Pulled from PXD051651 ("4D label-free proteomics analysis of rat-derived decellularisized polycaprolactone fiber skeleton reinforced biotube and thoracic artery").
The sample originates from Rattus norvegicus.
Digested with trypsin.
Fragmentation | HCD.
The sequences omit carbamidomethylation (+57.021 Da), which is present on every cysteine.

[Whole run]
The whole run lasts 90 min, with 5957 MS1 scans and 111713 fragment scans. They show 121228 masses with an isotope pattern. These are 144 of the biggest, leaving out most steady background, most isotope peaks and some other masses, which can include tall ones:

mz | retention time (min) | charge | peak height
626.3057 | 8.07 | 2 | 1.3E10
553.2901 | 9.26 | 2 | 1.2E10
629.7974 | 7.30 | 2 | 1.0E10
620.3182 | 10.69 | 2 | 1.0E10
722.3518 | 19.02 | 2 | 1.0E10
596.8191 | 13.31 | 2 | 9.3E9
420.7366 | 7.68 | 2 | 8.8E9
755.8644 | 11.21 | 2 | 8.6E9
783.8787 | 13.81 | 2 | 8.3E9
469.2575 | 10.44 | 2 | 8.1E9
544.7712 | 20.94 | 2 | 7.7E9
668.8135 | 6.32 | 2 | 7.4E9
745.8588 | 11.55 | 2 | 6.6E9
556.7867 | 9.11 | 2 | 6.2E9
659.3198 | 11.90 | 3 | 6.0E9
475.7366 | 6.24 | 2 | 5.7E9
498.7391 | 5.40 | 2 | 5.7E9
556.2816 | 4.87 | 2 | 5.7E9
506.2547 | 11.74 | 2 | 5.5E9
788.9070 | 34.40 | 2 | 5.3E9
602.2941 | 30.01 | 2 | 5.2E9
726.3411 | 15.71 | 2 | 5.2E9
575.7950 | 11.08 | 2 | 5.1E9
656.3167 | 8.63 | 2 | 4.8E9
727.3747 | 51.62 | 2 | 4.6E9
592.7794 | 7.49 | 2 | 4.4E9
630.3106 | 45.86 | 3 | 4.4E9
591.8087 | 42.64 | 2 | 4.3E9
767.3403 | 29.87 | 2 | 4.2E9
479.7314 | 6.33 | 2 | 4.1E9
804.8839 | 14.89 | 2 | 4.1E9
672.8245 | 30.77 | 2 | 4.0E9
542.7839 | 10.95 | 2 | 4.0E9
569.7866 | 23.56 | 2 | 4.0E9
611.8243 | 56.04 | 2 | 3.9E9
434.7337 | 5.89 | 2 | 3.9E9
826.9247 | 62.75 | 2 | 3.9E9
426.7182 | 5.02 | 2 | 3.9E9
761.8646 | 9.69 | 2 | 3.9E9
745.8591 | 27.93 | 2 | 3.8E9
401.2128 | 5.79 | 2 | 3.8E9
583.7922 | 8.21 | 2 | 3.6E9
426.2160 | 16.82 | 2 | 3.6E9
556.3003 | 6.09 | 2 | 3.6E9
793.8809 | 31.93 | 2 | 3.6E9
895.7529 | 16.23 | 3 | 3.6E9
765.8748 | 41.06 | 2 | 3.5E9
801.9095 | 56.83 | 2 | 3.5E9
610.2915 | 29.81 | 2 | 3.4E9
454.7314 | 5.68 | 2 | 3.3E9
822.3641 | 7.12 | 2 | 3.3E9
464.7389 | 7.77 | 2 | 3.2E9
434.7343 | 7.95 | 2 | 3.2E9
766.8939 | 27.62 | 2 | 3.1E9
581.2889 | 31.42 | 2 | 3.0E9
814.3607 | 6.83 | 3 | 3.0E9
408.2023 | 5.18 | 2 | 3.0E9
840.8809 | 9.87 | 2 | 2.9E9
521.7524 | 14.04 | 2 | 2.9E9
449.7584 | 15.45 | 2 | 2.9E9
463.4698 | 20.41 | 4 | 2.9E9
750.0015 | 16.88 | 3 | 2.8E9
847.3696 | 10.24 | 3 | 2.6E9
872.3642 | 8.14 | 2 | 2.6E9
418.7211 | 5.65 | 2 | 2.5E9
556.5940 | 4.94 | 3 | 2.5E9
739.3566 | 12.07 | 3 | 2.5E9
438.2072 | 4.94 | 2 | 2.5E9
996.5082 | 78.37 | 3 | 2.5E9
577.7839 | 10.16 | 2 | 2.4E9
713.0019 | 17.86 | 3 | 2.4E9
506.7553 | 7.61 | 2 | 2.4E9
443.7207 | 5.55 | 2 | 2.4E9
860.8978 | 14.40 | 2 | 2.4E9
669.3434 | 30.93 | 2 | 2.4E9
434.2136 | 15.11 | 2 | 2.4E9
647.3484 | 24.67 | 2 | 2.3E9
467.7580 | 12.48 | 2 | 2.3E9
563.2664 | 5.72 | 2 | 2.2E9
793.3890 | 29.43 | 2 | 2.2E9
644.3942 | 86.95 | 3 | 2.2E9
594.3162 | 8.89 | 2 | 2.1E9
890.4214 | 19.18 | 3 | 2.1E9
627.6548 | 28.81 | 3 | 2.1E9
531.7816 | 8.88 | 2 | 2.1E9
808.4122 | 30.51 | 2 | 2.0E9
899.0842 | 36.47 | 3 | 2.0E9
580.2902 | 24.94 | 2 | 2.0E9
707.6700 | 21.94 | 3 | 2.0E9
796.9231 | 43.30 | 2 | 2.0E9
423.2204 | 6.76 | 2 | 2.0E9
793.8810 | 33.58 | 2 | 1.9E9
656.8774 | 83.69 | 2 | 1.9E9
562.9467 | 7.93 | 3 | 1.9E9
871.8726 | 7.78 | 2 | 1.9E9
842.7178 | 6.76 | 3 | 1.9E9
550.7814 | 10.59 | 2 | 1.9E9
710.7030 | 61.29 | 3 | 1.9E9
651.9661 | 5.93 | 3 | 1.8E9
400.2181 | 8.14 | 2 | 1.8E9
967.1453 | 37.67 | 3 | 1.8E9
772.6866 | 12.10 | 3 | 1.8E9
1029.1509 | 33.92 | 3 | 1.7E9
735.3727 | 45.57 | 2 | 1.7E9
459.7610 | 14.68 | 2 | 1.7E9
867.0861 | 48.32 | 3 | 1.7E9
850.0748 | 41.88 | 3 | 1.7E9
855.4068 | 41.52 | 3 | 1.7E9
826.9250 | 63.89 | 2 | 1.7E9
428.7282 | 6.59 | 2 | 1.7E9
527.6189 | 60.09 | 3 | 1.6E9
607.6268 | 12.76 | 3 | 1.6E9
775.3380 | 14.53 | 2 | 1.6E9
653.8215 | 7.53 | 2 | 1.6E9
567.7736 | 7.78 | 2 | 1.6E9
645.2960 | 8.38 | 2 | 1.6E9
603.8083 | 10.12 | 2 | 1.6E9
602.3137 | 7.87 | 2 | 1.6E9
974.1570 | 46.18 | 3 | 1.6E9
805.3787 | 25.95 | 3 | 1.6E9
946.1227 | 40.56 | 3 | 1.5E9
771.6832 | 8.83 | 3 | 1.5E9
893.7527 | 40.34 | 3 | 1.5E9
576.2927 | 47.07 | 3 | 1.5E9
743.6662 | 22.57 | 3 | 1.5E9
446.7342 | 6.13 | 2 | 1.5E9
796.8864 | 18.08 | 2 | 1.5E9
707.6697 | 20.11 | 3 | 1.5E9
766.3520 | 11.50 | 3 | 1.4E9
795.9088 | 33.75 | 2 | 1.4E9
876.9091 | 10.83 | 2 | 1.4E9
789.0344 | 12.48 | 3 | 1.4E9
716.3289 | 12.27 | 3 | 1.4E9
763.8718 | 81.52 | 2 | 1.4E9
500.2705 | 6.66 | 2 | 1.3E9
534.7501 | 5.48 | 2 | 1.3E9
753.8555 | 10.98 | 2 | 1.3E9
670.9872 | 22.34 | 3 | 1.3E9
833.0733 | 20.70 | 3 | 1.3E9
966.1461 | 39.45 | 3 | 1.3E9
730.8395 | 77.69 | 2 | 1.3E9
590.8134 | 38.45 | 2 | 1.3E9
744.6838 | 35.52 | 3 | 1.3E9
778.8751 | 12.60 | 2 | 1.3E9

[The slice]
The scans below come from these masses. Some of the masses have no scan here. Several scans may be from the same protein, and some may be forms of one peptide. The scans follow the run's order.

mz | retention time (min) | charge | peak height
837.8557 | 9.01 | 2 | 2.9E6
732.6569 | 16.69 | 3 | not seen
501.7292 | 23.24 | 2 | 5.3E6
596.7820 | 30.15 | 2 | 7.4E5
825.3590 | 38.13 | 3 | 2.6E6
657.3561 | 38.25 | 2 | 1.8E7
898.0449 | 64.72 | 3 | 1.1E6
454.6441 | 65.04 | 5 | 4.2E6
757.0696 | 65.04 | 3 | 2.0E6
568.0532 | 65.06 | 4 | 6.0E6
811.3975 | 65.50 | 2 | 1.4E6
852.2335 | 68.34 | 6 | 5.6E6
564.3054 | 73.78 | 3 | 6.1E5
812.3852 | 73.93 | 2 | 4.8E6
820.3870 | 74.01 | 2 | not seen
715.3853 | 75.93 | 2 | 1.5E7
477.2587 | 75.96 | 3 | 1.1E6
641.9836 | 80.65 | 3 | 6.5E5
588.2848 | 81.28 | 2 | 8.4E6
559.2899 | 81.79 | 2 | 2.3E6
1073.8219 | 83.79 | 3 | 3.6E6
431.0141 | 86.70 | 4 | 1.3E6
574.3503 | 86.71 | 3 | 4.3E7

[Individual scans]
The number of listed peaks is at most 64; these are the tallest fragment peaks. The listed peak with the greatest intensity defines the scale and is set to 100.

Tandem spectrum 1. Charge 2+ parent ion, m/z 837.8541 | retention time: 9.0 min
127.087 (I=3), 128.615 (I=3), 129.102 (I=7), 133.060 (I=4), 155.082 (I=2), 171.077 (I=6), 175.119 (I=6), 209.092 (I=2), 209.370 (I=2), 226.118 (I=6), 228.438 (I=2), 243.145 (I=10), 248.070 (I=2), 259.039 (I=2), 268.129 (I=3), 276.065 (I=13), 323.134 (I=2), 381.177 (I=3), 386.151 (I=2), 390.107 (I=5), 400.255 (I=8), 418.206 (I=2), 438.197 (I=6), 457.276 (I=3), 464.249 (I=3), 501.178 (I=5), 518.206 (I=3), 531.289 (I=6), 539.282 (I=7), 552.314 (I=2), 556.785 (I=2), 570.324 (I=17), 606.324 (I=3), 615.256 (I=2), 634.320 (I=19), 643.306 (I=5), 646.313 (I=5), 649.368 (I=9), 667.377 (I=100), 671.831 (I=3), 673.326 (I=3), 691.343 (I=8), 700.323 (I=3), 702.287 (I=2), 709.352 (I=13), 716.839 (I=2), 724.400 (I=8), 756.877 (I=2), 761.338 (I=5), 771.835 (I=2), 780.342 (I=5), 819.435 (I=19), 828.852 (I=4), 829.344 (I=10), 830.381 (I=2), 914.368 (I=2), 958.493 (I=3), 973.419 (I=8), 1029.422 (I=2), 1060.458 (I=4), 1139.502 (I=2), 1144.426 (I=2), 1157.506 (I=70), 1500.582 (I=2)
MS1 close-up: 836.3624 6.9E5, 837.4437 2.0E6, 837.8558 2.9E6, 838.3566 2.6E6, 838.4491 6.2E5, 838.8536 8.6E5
Fragment annotation: 175.12: y_1 | 248.07: a_2 | 276.07: b_2 | 390.11: b_3 | 418.21: y_3 | 501.18: b_4-NH3 | 518.21: b_4 | 531.29: y_4 | 615.26: b_5 | 643.31: y_11^2 | 646.31: y_5 | 700.32: y_12^2 | 702.29: b_6 | 761.34: y_6 | 771.84: y_13-NH3^2 | 780.34: y_13^2 | 828.85: parent-H2O^2 | 829.34: parent-NH3^2 | 914.37: b_8 | 973.42: y_8 | 1060.46: y_9 | 1139.50: y_10-H2O | 1144.43: b_10 | 1157.51: y_10 | 1500.58: b_13
Suggested sequence: DCNKPSPDDDIQDR
Match confidence: 0.99
Other candidates: none in contention
From: Ceruloplasmin (Cp, P13635)

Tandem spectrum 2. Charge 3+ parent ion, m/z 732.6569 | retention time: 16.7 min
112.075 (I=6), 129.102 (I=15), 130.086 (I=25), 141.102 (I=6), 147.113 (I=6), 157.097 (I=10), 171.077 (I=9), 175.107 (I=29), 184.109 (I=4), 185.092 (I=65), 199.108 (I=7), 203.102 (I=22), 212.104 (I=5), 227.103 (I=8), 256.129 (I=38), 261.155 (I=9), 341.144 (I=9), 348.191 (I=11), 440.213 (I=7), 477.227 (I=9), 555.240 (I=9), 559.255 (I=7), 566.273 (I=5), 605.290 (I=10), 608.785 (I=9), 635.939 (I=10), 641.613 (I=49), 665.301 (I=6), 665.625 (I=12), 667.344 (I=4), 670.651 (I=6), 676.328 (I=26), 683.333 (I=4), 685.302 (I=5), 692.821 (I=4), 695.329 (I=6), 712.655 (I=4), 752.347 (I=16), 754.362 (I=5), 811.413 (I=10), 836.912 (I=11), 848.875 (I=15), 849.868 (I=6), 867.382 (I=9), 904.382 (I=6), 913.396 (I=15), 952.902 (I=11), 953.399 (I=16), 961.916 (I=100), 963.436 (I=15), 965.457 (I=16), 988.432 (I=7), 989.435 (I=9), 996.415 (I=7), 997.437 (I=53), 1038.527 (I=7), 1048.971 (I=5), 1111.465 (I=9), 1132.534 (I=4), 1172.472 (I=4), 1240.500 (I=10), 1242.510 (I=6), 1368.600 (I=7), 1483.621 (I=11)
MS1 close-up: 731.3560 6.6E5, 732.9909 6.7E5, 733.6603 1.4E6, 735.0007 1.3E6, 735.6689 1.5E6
Fragment annotation: 129.10: y_1-H2O | 130.09: y_1-NH3 | 147.11: y_1 | 175.11: a_2 | 185.09: b_2-H2O | 199.11: internal-PE-CO | 203.10: b_2 | 227.10: internal-PE | 256.13: b_3-H2O | 261.16: y_2 | 341.14: internal-PEN | 348.19: y_3 | 440.21: internal-PENV | 477.23: y_4 | 555.24: internal-PENVD | 605.29: y_5 | 641.61: y_16^3 | 665.30: b_12^2 | 683.33: internal-PENVDK | 695.33: b_7-H2O | 752.35: y_6 | 848.88: y_14^2 | 867.38: y_7 | 904.38: y_15-H2O^2 | 913.40: y_15^2 | 952.90: y_16-H2O^2 | 953.40: y_16-NH3^2 | 961.92: y_16^2 | 988.43: y_17-H2O^2 | 996.42: y_8 | 997.44: y_17^2 | 1111.47: y_9 | 1240.50: y_10 | 1368.60: y_11 | 1483.62: y_12
Suggested sequence: TTAPENVDKEDEDFQESNK
Match confidence: 0.99
Other candidates: none in contention
From: Ceruloplasmin (Cp, P13635)

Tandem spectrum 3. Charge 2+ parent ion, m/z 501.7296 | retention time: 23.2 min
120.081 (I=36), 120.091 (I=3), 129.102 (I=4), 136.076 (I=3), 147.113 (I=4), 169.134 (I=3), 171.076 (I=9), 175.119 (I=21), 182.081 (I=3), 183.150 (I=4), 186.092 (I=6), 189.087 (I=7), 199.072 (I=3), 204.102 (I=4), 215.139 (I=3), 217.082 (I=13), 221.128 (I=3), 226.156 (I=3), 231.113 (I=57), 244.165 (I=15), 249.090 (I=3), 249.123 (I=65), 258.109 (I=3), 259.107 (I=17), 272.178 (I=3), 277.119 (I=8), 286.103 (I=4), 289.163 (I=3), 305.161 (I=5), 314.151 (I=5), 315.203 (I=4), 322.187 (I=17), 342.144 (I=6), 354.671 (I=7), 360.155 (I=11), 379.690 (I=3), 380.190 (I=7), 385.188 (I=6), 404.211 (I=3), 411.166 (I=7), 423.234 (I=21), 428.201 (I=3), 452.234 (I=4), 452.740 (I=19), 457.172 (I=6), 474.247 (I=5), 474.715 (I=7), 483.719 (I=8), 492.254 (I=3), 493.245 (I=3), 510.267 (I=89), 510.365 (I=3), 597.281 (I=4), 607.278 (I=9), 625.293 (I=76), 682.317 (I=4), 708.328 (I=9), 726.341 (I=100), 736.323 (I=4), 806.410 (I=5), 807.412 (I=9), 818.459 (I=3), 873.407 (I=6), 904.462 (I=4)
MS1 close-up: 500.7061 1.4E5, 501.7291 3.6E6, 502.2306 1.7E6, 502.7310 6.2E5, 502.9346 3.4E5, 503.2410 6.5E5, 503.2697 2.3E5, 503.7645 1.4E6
Fragment annotation: 120.08: Imm-F | 171.08: internal-ST-H2O | 175.12: y_1 | 189.09: internal-ST | 199.07: internal-TD-H2O | 217.08: internal-TD | 249.12: a_2 | 259.11: b_2-H2O | 277.12: b_2 | 305.16: y_2-NH3 | 322.19: y_2 | 354.67: y_6-H2O^2 | 360.16: b_3-H2O | 423.23: y_3 | 428.20: y_7-H2O^2 | 492.25: y_4-H2O | 493.25: y_4-NH3 | 510.27: y_4 | 607.28: y_5-H2O | 625.29: y_5 | 708.33: y_6-H2O | 726.34: y_6 | 873.41: y_7
Suggested sequence: EFTDSTFR
Match confidence: 0.99
Other candidates: none in contention
From: Ceruloplasmin (Cp, P13635)

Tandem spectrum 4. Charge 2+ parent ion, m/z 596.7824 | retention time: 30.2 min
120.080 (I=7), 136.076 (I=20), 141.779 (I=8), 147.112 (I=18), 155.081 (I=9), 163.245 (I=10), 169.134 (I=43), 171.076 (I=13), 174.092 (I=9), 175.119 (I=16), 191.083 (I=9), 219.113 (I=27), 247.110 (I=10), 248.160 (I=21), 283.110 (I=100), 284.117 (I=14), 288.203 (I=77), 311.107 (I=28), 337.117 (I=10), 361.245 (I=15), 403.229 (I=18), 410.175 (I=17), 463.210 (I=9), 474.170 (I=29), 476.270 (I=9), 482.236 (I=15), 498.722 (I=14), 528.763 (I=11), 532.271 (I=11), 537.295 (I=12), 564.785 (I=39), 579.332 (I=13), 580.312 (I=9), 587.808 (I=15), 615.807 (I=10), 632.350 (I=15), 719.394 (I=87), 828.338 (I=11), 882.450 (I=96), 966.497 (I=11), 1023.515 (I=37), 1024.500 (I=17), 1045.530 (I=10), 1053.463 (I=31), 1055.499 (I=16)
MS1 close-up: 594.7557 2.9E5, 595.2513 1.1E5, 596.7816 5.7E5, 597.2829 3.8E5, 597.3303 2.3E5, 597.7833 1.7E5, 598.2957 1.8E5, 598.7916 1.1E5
Fragment annotation: 136.08: Imm-Y | 147.11: y_1 | 247.11: b_2-CH4SO | 248.16: y_2 | 283.11: a_2 | 311.11: b_2 | 361.25: y_3 | 474.17: b_3 | 476.27: y_4 | 564.79: parent-CH4SO^2 | 719.39: y_7 | 882.45: y_8 | 1045.53: y_9
Suggested sequence: M[Oxidation]YYSGVDLTK
Match confidence: 0.99
Other candidates: none in contention
From: Ceruloplasmin (Cp, P13635)

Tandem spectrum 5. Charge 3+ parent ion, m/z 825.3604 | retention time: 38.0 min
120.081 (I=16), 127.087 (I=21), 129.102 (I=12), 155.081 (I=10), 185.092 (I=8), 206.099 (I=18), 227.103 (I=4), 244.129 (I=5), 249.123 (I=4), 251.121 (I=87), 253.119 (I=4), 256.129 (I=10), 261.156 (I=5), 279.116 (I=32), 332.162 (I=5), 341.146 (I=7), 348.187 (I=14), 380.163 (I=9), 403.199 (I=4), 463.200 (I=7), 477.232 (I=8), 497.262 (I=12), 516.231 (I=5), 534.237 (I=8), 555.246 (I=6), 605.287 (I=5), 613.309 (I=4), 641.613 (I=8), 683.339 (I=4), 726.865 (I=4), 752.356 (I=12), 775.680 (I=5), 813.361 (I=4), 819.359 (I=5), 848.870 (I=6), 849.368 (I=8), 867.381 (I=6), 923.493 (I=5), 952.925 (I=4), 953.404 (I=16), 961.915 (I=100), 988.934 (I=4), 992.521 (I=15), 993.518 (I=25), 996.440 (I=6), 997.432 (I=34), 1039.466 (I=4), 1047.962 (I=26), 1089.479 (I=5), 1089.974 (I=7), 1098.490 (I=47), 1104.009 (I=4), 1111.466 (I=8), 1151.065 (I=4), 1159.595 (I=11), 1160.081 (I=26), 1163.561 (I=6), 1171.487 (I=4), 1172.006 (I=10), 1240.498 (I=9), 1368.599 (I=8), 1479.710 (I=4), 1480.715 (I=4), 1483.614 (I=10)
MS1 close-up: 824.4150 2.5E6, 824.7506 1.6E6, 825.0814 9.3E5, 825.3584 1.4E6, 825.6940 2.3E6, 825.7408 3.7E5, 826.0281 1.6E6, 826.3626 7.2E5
Against scan 2, this peptide measures about 278.11 Da heavier. Recurring here: scan 2's y_7, y_9, y_10, y_11, y_12, y_14^2, y_16^2 and y_17^2.
Fragment annotation: 120.08: Imm-F | 129.10: y_1-H2O | 227.10: internal-PE | 244.13: y_2-NH3 | 249.12: internal-FT | 251.12: a_2 | 261.16: y_2 | 279.12: b_2 | 341.15: internal-PEN | 348.19: y_3 | 380.16: b_3 | 463.20: b_4-H2O | 477.23: y_4 | 534.24: b_5-H2O | 605.29: y_5 | 683.34: internal-PENVDK | 752.36: y_6 | 819.36: parent-H2O^3 | 848.87: y_14^2 | 849.37: y_7-H2O | 867.38: y_7 | 952.93: y_16-H2O^2 | 953.40: y_16-NH3^2 | 961.92: y_16^2 | 988.93: y_17-NH3^2 | 996.44: y_8 | 997.43: y_17^2 | 1047.96: y_18^2 | 1089.48: y_19-H2O^2 | 1089.97: y_19-NH3^2 | 1098.49: y_19^2 | 1111.47: y_9 | 1172.01: y_20^2 | 1240.50: y_10 | 1368.60: y_11 | 1483.61: y_12
Suggested sequence: MFTTAPENVDKEDEDFQESNK
Match confidence: 0.99
Other candidates: none in contention
From: Ceruloplasmin (Cp, P13635)

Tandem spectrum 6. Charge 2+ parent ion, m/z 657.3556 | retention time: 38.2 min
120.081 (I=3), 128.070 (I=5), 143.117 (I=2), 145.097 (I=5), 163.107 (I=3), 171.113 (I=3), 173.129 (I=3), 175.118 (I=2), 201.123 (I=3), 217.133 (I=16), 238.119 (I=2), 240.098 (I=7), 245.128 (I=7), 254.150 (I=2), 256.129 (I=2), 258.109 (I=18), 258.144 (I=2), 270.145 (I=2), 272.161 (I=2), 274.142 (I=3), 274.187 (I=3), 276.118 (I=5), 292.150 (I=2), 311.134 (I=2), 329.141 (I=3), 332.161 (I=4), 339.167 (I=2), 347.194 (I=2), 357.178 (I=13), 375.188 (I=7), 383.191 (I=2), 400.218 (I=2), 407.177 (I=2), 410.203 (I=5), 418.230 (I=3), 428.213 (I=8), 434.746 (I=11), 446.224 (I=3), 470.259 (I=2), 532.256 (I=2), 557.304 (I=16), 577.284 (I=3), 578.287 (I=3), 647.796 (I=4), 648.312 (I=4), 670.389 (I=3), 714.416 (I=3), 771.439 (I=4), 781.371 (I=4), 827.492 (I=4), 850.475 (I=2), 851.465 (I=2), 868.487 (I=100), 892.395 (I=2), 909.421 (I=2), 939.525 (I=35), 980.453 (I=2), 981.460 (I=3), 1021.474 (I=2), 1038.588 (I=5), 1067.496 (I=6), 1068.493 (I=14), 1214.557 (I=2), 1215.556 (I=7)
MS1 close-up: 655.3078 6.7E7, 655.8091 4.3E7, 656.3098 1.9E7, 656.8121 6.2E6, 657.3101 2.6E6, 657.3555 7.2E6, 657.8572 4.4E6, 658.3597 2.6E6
Fragment annotation: 143.12: internal-VA-CO | 171.11: internal-VA | 173.13: internal-TV-CO | 175.12: y_1 | 201.12: internal-TV | 254.15: internal-TVA-H2O | 258.11: b_3-H2O | 270.15: internal-APT | 272.16: internal-TVA | 274.19: y_2 | 276.12: b_3 | 347.19: a_4 | 357.18: b_4-H2O | 375.19: b_4 | 383.19: internal-PGEV | 418.23: a_5 | 428.21: b_5-H2O | 434.75: y_8^2 | 446.22: b_5 | 470.26: y_9^2 | 557.30: y_5 | 670.39: y_6 | 771.44: y_7 | 850.48: y_8-H2O | 851.47: y_8-NH3 | 868.49: y_8 | 939.53: y_9 | 1038.59: y_10
Suggested sequence: SSTVAPTLPGEVR
Match confidence: 0.99
Other candidates: none in contention
From: Ceruloplasmin (Cp, P13635)

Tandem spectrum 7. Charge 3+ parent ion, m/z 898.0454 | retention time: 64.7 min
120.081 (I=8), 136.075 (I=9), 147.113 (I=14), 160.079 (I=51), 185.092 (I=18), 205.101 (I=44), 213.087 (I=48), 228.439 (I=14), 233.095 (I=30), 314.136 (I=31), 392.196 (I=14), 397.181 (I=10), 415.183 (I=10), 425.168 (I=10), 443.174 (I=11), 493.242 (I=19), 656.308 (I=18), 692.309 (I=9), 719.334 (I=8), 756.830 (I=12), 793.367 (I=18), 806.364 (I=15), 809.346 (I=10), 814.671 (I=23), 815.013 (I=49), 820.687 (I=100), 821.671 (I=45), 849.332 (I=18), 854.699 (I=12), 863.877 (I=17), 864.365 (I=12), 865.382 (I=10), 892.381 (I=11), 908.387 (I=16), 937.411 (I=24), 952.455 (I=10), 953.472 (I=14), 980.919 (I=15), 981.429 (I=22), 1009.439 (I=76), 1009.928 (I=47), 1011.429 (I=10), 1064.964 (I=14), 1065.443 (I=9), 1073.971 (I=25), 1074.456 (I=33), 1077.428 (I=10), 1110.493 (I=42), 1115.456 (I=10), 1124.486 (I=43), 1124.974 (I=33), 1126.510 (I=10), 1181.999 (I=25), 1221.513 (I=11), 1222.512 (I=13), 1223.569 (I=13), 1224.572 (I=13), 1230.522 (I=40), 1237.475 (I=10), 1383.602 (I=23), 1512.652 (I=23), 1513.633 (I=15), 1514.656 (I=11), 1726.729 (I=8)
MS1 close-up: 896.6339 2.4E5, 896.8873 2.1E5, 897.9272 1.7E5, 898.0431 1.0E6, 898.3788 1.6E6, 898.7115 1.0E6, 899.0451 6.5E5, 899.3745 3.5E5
Fragment annotation: 120.08: Imm-F | 136.08: Imm-Y | 147.11: y_1 | 185.09: internal-PD-CO | 205.10: a_2 | 213.09: internal-PD | 233.10: b_2 | 314.14: internal-TPD | 392.20: y_4 | 397.18: y_7^2 | 415.18: internal-TPDT | 493.24: y_5 | 656.31: y_6 | 692.31: y_12^2 | 756.83: y_13^2 | 793.37: y_7 | 806.36: y_14^2 | 820.69: y_22^3 | 863.88: y_15^2 | 892.38: parent-NH3^3 | 908.39: y_8 | 937.41: y_16^2 | 980.92: y_17^2 | 981.43: y_17^2 13C | 1009.44: y_9 | 1009.93: b_18-H2O^2 | 1064.96: y_19-H2O^2 | 1065.44: y_19-NH3^2 | 1073.97: y_19^2 | 1110.49: y_10 | 1115.46: y_20-H2O^2 | 1124.49: y_20^2 | 1182.00: y_21^2 | 1221.51: y_22-H2O^2 | 1223.57: y_11 | 1224.57: y_11 13C | 1230.52: y_22^2 | 1383.60: y_12 | 1512.65: y_13 | 1726.73: y_15
Suggested sequence: MTPDTEGSFDVECLTTDHYTGGMK
Match confidence: 0.99
Other candidates: none in contention
From: Ceruloplasmin (Cp, P13635)

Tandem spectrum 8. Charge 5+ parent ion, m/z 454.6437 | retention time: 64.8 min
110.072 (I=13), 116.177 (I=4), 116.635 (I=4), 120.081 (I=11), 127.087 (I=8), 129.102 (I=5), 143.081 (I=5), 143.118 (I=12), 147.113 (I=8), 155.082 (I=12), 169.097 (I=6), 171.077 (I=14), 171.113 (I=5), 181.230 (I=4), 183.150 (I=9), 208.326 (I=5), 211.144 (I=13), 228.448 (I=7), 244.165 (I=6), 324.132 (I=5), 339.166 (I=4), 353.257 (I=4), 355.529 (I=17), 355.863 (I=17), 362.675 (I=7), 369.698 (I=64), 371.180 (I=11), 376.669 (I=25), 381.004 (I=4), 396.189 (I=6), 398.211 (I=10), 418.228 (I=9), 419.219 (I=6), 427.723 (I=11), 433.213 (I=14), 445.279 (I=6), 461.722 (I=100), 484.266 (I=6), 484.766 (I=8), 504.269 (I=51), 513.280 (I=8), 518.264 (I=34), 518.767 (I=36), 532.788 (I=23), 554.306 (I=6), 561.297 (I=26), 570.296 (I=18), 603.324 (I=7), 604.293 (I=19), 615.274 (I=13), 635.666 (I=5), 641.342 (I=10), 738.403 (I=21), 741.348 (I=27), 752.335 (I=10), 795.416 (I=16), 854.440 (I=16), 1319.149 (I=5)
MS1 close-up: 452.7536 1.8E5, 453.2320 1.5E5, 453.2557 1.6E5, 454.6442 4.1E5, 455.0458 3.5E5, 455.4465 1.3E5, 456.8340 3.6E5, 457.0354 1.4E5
Fragment annotation: 110.07: Imm-H | 127.09: internal-GP-CO | 129.10: y_1-H2O | 143.12: internal-LG-CO | 147.11: y_1 | 155.08: internal-GP | 171.11: internal-LG | 183.15: internal-PL-CO | 211.14: internal-PL | 324.13: internal-HAD | 355.53: y_10^3 | 355.86: y_10^3 13C | 371.18: y_7^2 | 376.67: b_6^2 | 418.23: y_4 | 427.72: y_8^2 | 433.21: b_7^2 | 461.72: b_8^2 | 484.27: y_9^2 | 518.26: b_9^2 | 518.77: b_9^2 13C | 532.79: y_10^2 | 561.30: y_11^2 | 603.32: b_11^2 | 604.29: y_6 | 615.27: b_5 | 741.35: y_7 | 752.34: b_6 | 854.44: y_8
Suggested sequence: RAEEEHLGILGPLIHADVGDK
Match confidence: 0.99
Other candidates: none in contention
From: a variant or close relative of Ceruloplasmin (Cp, P13635)

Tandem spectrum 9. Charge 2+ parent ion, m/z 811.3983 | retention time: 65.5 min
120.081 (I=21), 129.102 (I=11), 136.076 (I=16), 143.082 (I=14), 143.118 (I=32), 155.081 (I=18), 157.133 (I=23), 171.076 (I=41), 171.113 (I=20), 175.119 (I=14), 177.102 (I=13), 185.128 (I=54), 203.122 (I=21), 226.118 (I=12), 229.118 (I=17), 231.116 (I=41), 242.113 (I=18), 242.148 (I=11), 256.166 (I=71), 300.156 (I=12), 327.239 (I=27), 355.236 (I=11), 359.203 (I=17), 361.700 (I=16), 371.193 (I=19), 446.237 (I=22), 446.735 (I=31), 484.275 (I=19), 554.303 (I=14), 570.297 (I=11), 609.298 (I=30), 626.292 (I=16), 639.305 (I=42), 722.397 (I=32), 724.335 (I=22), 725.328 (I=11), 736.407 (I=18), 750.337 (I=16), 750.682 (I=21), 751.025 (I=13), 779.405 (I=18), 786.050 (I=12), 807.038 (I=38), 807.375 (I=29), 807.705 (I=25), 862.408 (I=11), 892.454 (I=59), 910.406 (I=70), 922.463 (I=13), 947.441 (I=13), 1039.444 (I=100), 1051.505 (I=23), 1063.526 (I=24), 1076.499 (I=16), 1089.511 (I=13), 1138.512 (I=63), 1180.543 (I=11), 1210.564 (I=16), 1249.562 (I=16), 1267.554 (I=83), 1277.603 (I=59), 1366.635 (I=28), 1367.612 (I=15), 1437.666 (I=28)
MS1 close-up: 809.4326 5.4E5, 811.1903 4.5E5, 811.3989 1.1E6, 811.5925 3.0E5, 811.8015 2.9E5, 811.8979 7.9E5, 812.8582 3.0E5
Fragment annotation: 136.08: Imm-Y | 143.08: internal-AA | 143.12: internal-AV-CO | 157.13: a_2 | 171.11: internal-AV | 175.12: y_1 | 185.13: b_2 | 229.12: internal-VE | 242.15: internal-AAV | 256.17: b_3 | 300.16: internal-AVE | 327.24: a_4 | 355.24: b_4 | 359.20: y_3 | 371.19: internal-AAVE | 446.24: y_4 | 484.28: b_5 | 609.30: y_5 | 724.34: y_6 | 910.41: y_7 | 1039.44: y_8 | 1138.51: y_9 | 1249.56: y_10-H2O | 1267.55: y_10 | 1366.64: y_11 | 1437.67: y_12
Suggested sequence: IAAVEVEWDYSPSR
Match confidence: 0.99
Other candidates: none in contention
From: Ceruloplasmin (Cp, P13635)

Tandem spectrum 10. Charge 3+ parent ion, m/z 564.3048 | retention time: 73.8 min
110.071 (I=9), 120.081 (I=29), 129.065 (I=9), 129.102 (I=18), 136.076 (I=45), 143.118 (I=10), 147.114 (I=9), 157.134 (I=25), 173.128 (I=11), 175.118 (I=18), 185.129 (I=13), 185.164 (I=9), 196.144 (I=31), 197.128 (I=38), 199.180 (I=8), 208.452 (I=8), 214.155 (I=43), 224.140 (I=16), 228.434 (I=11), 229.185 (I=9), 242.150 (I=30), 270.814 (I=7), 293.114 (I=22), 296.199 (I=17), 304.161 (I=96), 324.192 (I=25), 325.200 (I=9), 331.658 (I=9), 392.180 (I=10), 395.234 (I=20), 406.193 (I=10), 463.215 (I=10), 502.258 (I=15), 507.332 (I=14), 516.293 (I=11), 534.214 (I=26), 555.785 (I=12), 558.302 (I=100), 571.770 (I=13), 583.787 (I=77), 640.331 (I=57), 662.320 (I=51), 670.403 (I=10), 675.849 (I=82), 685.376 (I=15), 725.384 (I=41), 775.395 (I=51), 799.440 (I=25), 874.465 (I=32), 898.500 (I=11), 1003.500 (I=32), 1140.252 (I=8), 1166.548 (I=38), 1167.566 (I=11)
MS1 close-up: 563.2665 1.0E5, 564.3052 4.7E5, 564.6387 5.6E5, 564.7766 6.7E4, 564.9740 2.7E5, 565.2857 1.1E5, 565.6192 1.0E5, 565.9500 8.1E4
Fragment annotation: 136.08: Imm-Y | 157.13: internal-AI-CO | 175.12: y_1 | 185.13: internal-AI | 214.16: a_2 | 224.14: b_2-H2O | 242.15: b_2 | 293.11: internal-YE | 304.16: y_2 | 324.19: b_3-NH3 | 331.66: y_5^2 | 392.18: internal-YEV | 395.23: b_4-NH3 | 502.26: y_8^2 | 507.33: b_5-H2O | 534.21: y_4 | 558.30: parent-H2O^3 | 583.79: y_9^2 | 640.33: y_10^2 | 662.32: y_5 | 670.40: b_6-H2O | 675.85: y_11^2 | 685.38: b_12-H2O^2 | 725.38: y_12^2 | 775.40: y_6 | 799.44: b_7-H2O | 874.47: y_7 | 898.50: b_8-H2O | 1003.50: y_8
Suggested sequence: QLVAIYEVLKDDER
Match confidence: 0.99
Other candidates: none in contention
From: DnaJ homolog subfamily C member 1 (Dnajc1, F1LVX1)

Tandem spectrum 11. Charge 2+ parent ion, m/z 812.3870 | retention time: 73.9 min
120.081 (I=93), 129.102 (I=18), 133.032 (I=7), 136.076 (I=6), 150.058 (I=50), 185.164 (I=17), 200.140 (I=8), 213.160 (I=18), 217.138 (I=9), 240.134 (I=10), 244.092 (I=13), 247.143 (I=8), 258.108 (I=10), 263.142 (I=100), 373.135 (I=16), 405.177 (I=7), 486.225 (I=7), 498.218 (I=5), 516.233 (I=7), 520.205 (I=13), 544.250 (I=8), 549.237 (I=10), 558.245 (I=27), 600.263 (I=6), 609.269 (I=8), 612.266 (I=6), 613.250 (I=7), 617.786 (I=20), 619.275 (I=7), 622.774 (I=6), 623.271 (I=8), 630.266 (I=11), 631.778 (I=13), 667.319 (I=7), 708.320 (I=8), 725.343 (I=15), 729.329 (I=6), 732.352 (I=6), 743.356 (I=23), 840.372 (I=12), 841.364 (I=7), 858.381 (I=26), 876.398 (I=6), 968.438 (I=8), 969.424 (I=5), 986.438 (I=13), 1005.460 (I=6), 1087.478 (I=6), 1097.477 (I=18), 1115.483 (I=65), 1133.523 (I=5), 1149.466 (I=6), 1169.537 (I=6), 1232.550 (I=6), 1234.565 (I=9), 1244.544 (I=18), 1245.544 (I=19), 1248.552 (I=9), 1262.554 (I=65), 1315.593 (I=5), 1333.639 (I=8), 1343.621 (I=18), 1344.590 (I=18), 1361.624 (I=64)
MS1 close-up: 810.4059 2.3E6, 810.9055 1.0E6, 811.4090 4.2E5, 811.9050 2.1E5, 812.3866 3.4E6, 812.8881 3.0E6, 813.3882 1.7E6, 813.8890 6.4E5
Fragment annotation: 120.08: Imm-F | 150.06: y_1 | 185.16: internal-VL-CO | 213.16: internal-VL | 240.13: b_2-H2O | 244.09: internal-EN | 247.14: internal-FV | 258.11: internal-QE | 263.14: y_2 | 373.14: internal-EEN | 405.18: internal-QEF | 498.22: b_4-H2O | 516.23: b_4 | 520.21: internal-DQEF | 549.24: b_9-H2O^2 | 558.25: b_9^2 | 612.27: b_5-H2O | 613.25: b_5-NH3 | 622.77: b_10-H2O^2 | 623.27: b_10-NH3^2 | 630.27: b_5 | 631.78: b_10^2 | 725.34: b_6-H2O | 743.36: b_6 | 840.37: b_7-H2O | 841.36: b_7-NH3 | 858.38: b_7 | 968.44: b_8-H2O | 969.42: b_8-NH3 | 986.44: b_8 | 1097.48: b_9-H2O | 1115.48: b_9 | 1234.57: a_10 | 1244.54: b_10-H2O | 1245.54: b_10-H2O 13C | 1262.55: b_10 | 1343.62: b_11-H2O | 1344.59: b_11-NH3 | 1361.62: b_11
Suggested sequence: EKEENIDQEFVLM
Match confidence: 0.90
Other candidates: none in contention
From: Ceruloplasmin (Cp, P13635)

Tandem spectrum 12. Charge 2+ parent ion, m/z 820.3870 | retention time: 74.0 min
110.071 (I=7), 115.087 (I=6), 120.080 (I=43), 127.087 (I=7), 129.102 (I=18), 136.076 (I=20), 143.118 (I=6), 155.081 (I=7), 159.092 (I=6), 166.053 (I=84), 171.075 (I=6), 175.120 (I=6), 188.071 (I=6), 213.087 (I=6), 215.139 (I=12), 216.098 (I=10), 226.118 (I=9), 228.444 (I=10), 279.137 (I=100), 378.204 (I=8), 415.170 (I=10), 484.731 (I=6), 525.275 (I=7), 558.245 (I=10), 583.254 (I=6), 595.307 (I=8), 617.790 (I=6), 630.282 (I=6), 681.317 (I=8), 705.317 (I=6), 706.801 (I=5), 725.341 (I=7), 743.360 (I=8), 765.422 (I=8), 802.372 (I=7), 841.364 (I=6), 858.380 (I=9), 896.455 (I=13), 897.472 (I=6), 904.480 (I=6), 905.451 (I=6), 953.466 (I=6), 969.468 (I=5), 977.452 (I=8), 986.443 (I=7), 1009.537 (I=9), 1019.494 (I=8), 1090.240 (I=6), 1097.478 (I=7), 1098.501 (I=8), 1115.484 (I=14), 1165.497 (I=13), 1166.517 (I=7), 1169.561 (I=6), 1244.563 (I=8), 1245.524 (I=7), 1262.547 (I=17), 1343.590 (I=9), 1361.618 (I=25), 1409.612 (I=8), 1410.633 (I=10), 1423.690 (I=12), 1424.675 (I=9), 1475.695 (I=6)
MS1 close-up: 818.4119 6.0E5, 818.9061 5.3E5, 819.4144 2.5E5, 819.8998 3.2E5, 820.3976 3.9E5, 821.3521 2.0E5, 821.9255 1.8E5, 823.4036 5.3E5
Compared with scan 11, this peptide measures about 16.00 Da heavier. Shared peaks include that scan's b_6, b_7, b_8, b_9, b_9^2, b_10 and b_11. Shifted by that mass: scan 11's y_1 to 166.05, y_2 to 279.14.
Fragment annotation: 120.08: Imm-F | 166.05: y_1 | 215.14: y_2-CH4SO | 279.14: y_2 | 378.20: y_3 | 525.28: y_4 | 558.25: b_9^2 | 681.32: b_11^2 | 725.34: b_6-H2O | 743.36: b_6 | 841.36: b_7-NH3 | 858.38: b_7 | 986.44: b_8 | 1097.48: b_9-H2O | 1115.48: b_9 | 1245.52: b_10-NH3 | 1262.55: b_10 | 1361.62: b_11
Suggested sequence: EKEENIDQEFVLM[Oxidation]
Match confidence: 0.85
Other candidates: other (confidence 0.15)
From: Ceruloplasmin (Cp, P13635)

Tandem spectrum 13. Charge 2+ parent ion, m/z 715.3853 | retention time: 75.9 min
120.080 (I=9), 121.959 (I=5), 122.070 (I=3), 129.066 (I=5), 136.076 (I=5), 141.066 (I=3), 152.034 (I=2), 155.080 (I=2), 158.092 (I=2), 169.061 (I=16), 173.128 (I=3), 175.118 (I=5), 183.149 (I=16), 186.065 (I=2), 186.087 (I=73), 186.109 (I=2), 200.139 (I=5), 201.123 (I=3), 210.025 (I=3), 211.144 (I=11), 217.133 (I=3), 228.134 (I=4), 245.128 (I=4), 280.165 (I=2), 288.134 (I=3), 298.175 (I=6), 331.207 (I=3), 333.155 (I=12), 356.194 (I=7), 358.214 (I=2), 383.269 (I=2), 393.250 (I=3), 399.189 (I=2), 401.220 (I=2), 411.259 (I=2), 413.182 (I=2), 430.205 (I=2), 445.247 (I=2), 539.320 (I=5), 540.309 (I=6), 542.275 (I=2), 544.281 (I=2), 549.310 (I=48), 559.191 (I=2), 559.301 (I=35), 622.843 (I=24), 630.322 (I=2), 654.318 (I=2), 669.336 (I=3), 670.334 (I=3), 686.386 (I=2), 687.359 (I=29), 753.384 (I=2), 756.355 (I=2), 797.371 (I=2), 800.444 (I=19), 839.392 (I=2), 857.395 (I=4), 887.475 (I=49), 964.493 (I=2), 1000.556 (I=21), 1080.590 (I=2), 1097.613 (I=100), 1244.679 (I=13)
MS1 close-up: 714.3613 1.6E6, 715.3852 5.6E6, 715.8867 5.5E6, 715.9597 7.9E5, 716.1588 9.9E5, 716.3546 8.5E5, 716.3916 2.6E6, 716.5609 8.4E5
Fragment annotation: 120.08: Imm-F | 158.09: a_2 | 169.06: b_2-NH3 | 173.13: internal-LS-CO | 175.12: y_1 | 183.15: internal-PL-CO | 186.09: b_2 | 201.12: internal-LS | 211.14: internal-PL | 217.13: internal-FP-CO | 245.13: internal-FP | 280.17: internal-PLS-H2O | 298.18: internal-PLS | 331.21: y_3 | 333.16: b_3 | 358.21: internal-FPL | 411.26: internal-PLSI | 413.18: b_4-NH3 | 430.21: b_4 | 445.25: internal-FPLS | 539.32: internal-PLSIQ | 540.31: y_10-H2O^2 | 542.28: y_5-NH3 | 549.31: y_10^2 | 559.30: y_5 | 622.84: y_11^2 | 630.32: b_6 | 670.33: y_6-NH3 | 687.36: y_6 | 800.44: y_7 | 887.48: y_8 | 1000.56: y_9 | 1080.59: y_10-NH3 | 1097.61: y_10 | 1244.68: y_11
Suggested sequence: GQFPLSIQPMGVR
Match confidence: 0.99
Other candidates: none in contention
From: Ceruloplasmin (Cp, P13635)

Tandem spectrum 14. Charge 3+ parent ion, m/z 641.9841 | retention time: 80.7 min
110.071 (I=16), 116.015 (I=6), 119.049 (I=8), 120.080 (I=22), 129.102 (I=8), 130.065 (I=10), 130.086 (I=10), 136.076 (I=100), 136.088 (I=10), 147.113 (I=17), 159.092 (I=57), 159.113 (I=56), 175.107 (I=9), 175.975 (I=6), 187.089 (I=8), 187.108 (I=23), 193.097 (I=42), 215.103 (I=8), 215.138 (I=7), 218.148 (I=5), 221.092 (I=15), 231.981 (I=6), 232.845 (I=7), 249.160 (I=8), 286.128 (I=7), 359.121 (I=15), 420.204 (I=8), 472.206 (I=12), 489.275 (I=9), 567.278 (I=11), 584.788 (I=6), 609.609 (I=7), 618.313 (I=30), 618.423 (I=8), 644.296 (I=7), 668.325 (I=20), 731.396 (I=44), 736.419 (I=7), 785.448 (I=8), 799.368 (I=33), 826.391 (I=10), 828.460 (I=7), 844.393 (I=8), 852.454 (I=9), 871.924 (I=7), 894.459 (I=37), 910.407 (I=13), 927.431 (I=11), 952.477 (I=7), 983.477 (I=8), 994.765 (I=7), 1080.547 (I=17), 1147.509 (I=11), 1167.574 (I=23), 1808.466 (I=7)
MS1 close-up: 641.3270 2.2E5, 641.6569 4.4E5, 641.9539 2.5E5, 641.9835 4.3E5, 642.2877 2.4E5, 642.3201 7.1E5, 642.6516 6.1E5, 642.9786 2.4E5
Fragment annotation: 129.10: y_1-H2O | 130.09: y_1-NH3 | 136.08: Imm-Y | 147.11: y_1 | 159.09: Imm-W | 159.11: a_2 | 187.11: b_2 | 215.10: internal-VD | 359.12: internal-DEN | 472.21: internal-DENL | 489.28: y_4 | 618.31: y_5 | 644.30: b_6 | 731.40: y_6 | 826.39: b_8-H2O | 894.46: y_7 | 1080.55: y_8 | 1167.57: y_9
Suggested sequence: SVVDENLSWYLEDNIK
Match confidence: 0.99
Other candidates: none in contention
From: Ceruloplasmin (Cp, P13635)

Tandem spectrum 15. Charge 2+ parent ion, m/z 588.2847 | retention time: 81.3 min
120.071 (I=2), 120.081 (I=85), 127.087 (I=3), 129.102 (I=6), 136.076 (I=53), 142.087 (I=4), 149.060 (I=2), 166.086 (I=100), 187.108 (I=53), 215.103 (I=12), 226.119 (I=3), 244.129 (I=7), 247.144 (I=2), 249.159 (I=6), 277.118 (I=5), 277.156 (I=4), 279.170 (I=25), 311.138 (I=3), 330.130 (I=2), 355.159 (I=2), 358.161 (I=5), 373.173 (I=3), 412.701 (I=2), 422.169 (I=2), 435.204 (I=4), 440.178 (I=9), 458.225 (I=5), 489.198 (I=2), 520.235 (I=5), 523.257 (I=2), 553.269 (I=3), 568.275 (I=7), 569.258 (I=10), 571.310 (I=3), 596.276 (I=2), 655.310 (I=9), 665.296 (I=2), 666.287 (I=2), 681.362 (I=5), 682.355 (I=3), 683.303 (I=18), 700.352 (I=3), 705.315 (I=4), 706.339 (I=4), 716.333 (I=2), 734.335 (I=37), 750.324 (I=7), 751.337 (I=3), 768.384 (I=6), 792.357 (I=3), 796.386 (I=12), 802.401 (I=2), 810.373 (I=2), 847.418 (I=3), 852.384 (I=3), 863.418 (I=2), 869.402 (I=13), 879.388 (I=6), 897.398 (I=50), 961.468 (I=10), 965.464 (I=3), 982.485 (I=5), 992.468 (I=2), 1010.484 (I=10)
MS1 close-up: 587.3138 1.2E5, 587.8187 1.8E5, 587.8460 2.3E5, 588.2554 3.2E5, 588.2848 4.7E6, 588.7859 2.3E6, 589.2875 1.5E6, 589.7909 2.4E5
Fragment annotation: 120.08: Imm-F | 136.08: Imm-Y | 166.09: y_1 | 187.11: a_2 | 215.10: b_2 | 244.13: internal-DK | 249.16: internal-YL-CO | 277.12: internal-EF | 277.16: internal-YL | 279.17: y_2 | 311.14: internal-FY | 330.13: b_3 | 355.16: internal-DKE-H2O | 373.17: internal-DKE | 422.17: internal-EFY-H2O | 440.18: internal-EFY | 458.23: b_4 | 553.27: internal-EFYL | 568.28: internal-KEFY | 569.26: b_5-H2O | 706.34: a_6 | 734.34: b_6 | 869.40: a_7 | 879.39: b_7-H2O | 897.40: b_7 | 961.47: y_7 | 982.49: a_8 | 992.47: b_8-H2O | 1010.48: b_8
Suggested sequence: DVDKEFYLF
Match confidence: 0.99
Other candidates: none in contention
From: Ceruloplasmin (Cp, P13635)

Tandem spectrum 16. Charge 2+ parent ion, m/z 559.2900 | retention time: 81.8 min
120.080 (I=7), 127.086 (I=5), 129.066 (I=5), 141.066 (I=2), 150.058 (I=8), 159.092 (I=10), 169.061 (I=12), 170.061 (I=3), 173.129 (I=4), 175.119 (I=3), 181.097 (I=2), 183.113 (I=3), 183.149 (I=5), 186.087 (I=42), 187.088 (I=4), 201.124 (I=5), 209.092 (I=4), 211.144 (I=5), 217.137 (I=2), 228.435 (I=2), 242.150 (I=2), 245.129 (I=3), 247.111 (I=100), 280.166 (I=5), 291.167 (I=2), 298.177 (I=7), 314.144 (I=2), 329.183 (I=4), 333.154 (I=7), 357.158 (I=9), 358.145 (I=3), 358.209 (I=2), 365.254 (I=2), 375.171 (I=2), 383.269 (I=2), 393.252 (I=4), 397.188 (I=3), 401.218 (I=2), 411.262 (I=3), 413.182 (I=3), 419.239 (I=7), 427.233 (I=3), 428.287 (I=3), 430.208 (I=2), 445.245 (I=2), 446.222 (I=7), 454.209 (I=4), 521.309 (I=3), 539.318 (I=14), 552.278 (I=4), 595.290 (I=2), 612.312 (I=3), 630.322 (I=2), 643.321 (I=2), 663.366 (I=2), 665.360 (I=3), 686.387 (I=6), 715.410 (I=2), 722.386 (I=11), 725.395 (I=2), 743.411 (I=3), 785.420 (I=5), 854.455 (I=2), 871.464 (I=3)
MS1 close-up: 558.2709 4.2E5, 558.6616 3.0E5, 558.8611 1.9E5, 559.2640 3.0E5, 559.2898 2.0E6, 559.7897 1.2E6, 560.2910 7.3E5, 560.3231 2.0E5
Compared with scan 13, the neutral mass is about 312.19 Da lighter. Recurring here: scan 13's b_2, b_3, b_4 and b_6. Shifted by that mass: that scan's y_5 to 247.11 (y_2 here), y_6 to 375.17 (y_3 here), y_10 to 785.42 (y_7 here).
Fragment annotation: 120.08: Imm-F | 150.06: y_1 | 169.06: b_2-NH3 | 173.13: internal-LS-CO | 183.11: internal-LS-H2O | 183.15: internal-PL-CO | 186.09: b_2 | 187.09: b_2 13C | 201.12: internal-LS | 211.14: internal-PL | 242.15: internal-IQ | 245.13: internal-FP | 247.11: y_2 | 280.17: internal-PLS-H2O | 298.18: internal-PLS | 329.18: internal-SIQ | 333.15: b_3 | 357.16: y_3-H2O | 358.15: y_3-NH3 | 358.21: internal-FPL | 375.17: y_3 | 411.26: internal-PLSI | 413.18: b_4-NH3 | 430.21: b_4 | 445.25: internal-FPLS | 539.32: internal-PLSIQ | 612.31: b_6-H2O | 630.32: b_6 | 715.41: a_7 | 725.40: b_7-H2O | 743.41: b_7 | 785.42: y_7 | 871.46: b_8
Suggested sequence: GQFPLSIQPM
Match confidence: 0.99
Other candidates: none in contention
From: Ceruloplasmin (Cp, P13635)

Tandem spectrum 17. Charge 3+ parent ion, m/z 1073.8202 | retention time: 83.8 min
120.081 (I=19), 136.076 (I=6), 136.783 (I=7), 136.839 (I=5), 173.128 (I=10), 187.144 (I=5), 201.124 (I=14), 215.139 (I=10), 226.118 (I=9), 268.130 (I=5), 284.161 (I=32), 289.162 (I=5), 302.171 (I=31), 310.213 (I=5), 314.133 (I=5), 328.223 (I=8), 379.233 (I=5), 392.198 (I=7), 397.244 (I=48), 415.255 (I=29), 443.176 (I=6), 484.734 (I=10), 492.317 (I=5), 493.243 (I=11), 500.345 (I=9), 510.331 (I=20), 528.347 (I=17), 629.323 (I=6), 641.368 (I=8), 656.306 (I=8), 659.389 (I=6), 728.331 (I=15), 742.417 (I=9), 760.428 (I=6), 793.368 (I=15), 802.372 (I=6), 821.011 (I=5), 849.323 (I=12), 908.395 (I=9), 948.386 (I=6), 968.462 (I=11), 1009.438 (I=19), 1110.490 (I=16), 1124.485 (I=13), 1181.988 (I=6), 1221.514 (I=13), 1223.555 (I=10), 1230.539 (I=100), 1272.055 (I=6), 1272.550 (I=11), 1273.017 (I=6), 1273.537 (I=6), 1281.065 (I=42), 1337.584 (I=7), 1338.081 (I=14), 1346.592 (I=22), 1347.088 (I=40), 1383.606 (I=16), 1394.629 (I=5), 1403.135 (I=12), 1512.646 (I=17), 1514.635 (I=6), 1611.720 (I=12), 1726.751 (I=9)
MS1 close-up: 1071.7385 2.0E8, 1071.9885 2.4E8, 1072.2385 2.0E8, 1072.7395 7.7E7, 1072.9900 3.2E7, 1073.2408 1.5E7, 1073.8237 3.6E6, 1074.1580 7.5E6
Against scan 7, this peptide measures about 527.32 Da heavier. Recurring here: scan 7's y_10, y_11, y_12, y_13, y_15, y_20^2, y_21^2 and y_22^2. Moved by the same mass: that scan's b_2 to 760.43 (b_7 here).
Fragment annotation: 120.08: Imm-F | 136.08: Imm-Y | 173.13: a_2 | 187.14: internal-LT-CO | 201.12: b_2 | 215.14: internal-LT | 284.16: b_3-H2O | 302.17: b_3 | 310.21: internal-LTL-H2O | 314.13: internal-TPD | 328.22: internal-LTL | 392.20: y_4 | 397.24: b_4-H2O | 415.26: b_4 | 443.18: internal-PDTE | 493.24: y_5 | 500.35: a_5 | 510.33: b_5-H2O | 528.35: b_5 | 641.37: b_6-H2O | 656.31: y_6 | 659.39: b_6 | 742.42: b_7-H2O | 760.43: b_7 | 793.37: y_7 | 908.40: y_8 | 1009.44: y_9 | 1110.49: y_10 | 1124.49: y_20^2 | 1181.99: y_21^2 | 1221.51: y_22-H2O^2 | 1223.56: y_11 | 1230.54: y_22^2 | 1272.06: y_23-H2O^2 | 1272.55: y_23-NH3^2 | 1281.07: y_23^2 | 1383.61: y_12 | 1512.65: y_13 | 1611.72: y_14 | 1726.75: y_15
Suggested sequence: SLTLLMTPDTEGSFDVECLTTDHYTGGMK
Match confidence: 0.99
Other candidates: none in contention
From: Ceruloplasmin (Cp, P13635)

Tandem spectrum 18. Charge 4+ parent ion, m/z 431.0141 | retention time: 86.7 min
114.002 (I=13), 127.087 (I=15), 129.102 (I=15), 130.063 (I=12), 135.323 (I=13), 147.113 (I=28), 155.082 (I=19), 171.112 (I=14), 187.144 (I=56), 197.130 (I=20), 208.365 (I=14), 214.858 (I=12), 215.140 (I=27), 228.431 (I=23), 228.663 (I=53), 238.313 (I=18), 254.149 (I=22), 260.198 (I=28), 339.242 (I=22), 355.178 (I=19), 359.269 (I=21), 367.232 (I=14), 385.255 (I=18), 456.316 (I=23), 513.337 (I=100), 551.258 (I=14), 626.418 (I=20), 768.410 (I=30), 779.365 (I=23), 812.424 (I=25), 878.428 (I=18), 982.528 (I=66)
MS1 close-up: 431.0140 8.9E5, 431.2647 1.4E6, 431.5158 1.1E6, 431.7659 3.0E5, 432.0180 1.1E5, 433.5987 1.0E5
Fragment annotation: 127.09: internal-GP-CO | 129.10: y_1-H2O | 147.11: y_1 | 155.08: internal-GP | 171.11: internal-LG | 187.14: a_2 | 197.13: b_2-H2O | 215.14: b_2 | 228.66: y_4^2 | 254.15: internal-GPV | 260.20: y_2 | 355.18: internal-PAW | 359.27: y_3 | 367.23: internal-LGPV | 456.32: y_4 | 513.34: y_5 | 626.42: y_6 | 812.42: b_7 | 982.53: b_9
Suggested sequence: TIDKPAWLGLLGPVIK
Match confidence: 0.99
Other candidates: none in contention
From: a variant or close relative of Ceruloplasmin (Cp, P13635)

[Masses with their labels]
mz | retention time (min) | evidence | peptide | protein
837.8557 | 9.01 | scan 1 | DCNKPSPDDDIQDR | Cp
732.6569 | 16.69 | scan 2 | TTAPENVDKEDEDFQESNK | Cp
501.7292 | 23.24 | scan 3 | EFTDSTFR | Cp
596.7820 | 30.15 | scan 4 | M[Oxidation]YYSGVDLTK | Cp
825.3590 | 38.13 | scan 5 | MFTTAPENVDKEDEDFQESNK | Cp
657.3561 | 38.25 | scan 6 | SSTVAPTLPGEVR | Cp
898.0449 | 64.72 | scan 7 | MTPDTEGSFDVECLTTDHYTGGMK | Cp
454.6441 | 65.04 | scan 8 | RAEEEHLGILGPLIHADVGDK | a variant or close relative of Cp
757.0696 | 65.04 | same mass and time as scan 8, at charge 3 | RAEEEHLGILGPLIHADVGDK | a variant or close relative of Cp
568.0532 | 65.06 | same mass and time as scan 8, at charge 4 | RAEEEHLGILGPLIHADVGDK | a variant or close relative of Cp
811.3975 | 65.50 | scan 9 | IAAVEVEWDYSPSR | Cp
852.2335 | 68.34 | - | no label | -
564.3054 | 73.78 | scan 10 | QLVAIYEVLKDDER | Dnajc1
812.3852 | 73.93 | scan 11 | EKEENIDQEFVLM | Cp
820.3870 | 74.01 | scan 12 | EKEENIDQEFVLM[Oxidation] | Cp
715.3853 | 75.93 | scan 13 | GQFPLSIQPMGVR | Cp
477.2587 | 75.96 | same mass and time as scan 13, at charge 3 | GQFPLSIQPMGVR | Cp
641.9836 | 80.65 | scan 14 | SVVDENLSWYLEDNIK | Cp
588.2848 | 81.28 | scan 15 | DVDKEFYLF | Cp
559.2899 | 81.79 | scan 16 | GQFPLSIQPM | Cp
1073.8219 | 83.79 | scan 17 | SLTLLMTPDTEGSFDVECLTTDHYTGGMK | Cp
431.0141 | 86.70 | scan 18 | TIDKPAWLGLLGPVIK | a variant or close relative of Cp
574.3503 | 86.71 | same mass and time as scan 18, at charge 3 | TIDKPAWLGLLGPVIK | a variant or close relative of Cp

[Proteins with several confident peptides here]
- Scans 1, 2, 3, 4, 5, 6, 7, 8, 9, 11, 12, 13, 14, 15, 16, 17 and 18: 16 peptides of Ceruloplasmin (Cp, P13635) or of its close relatives.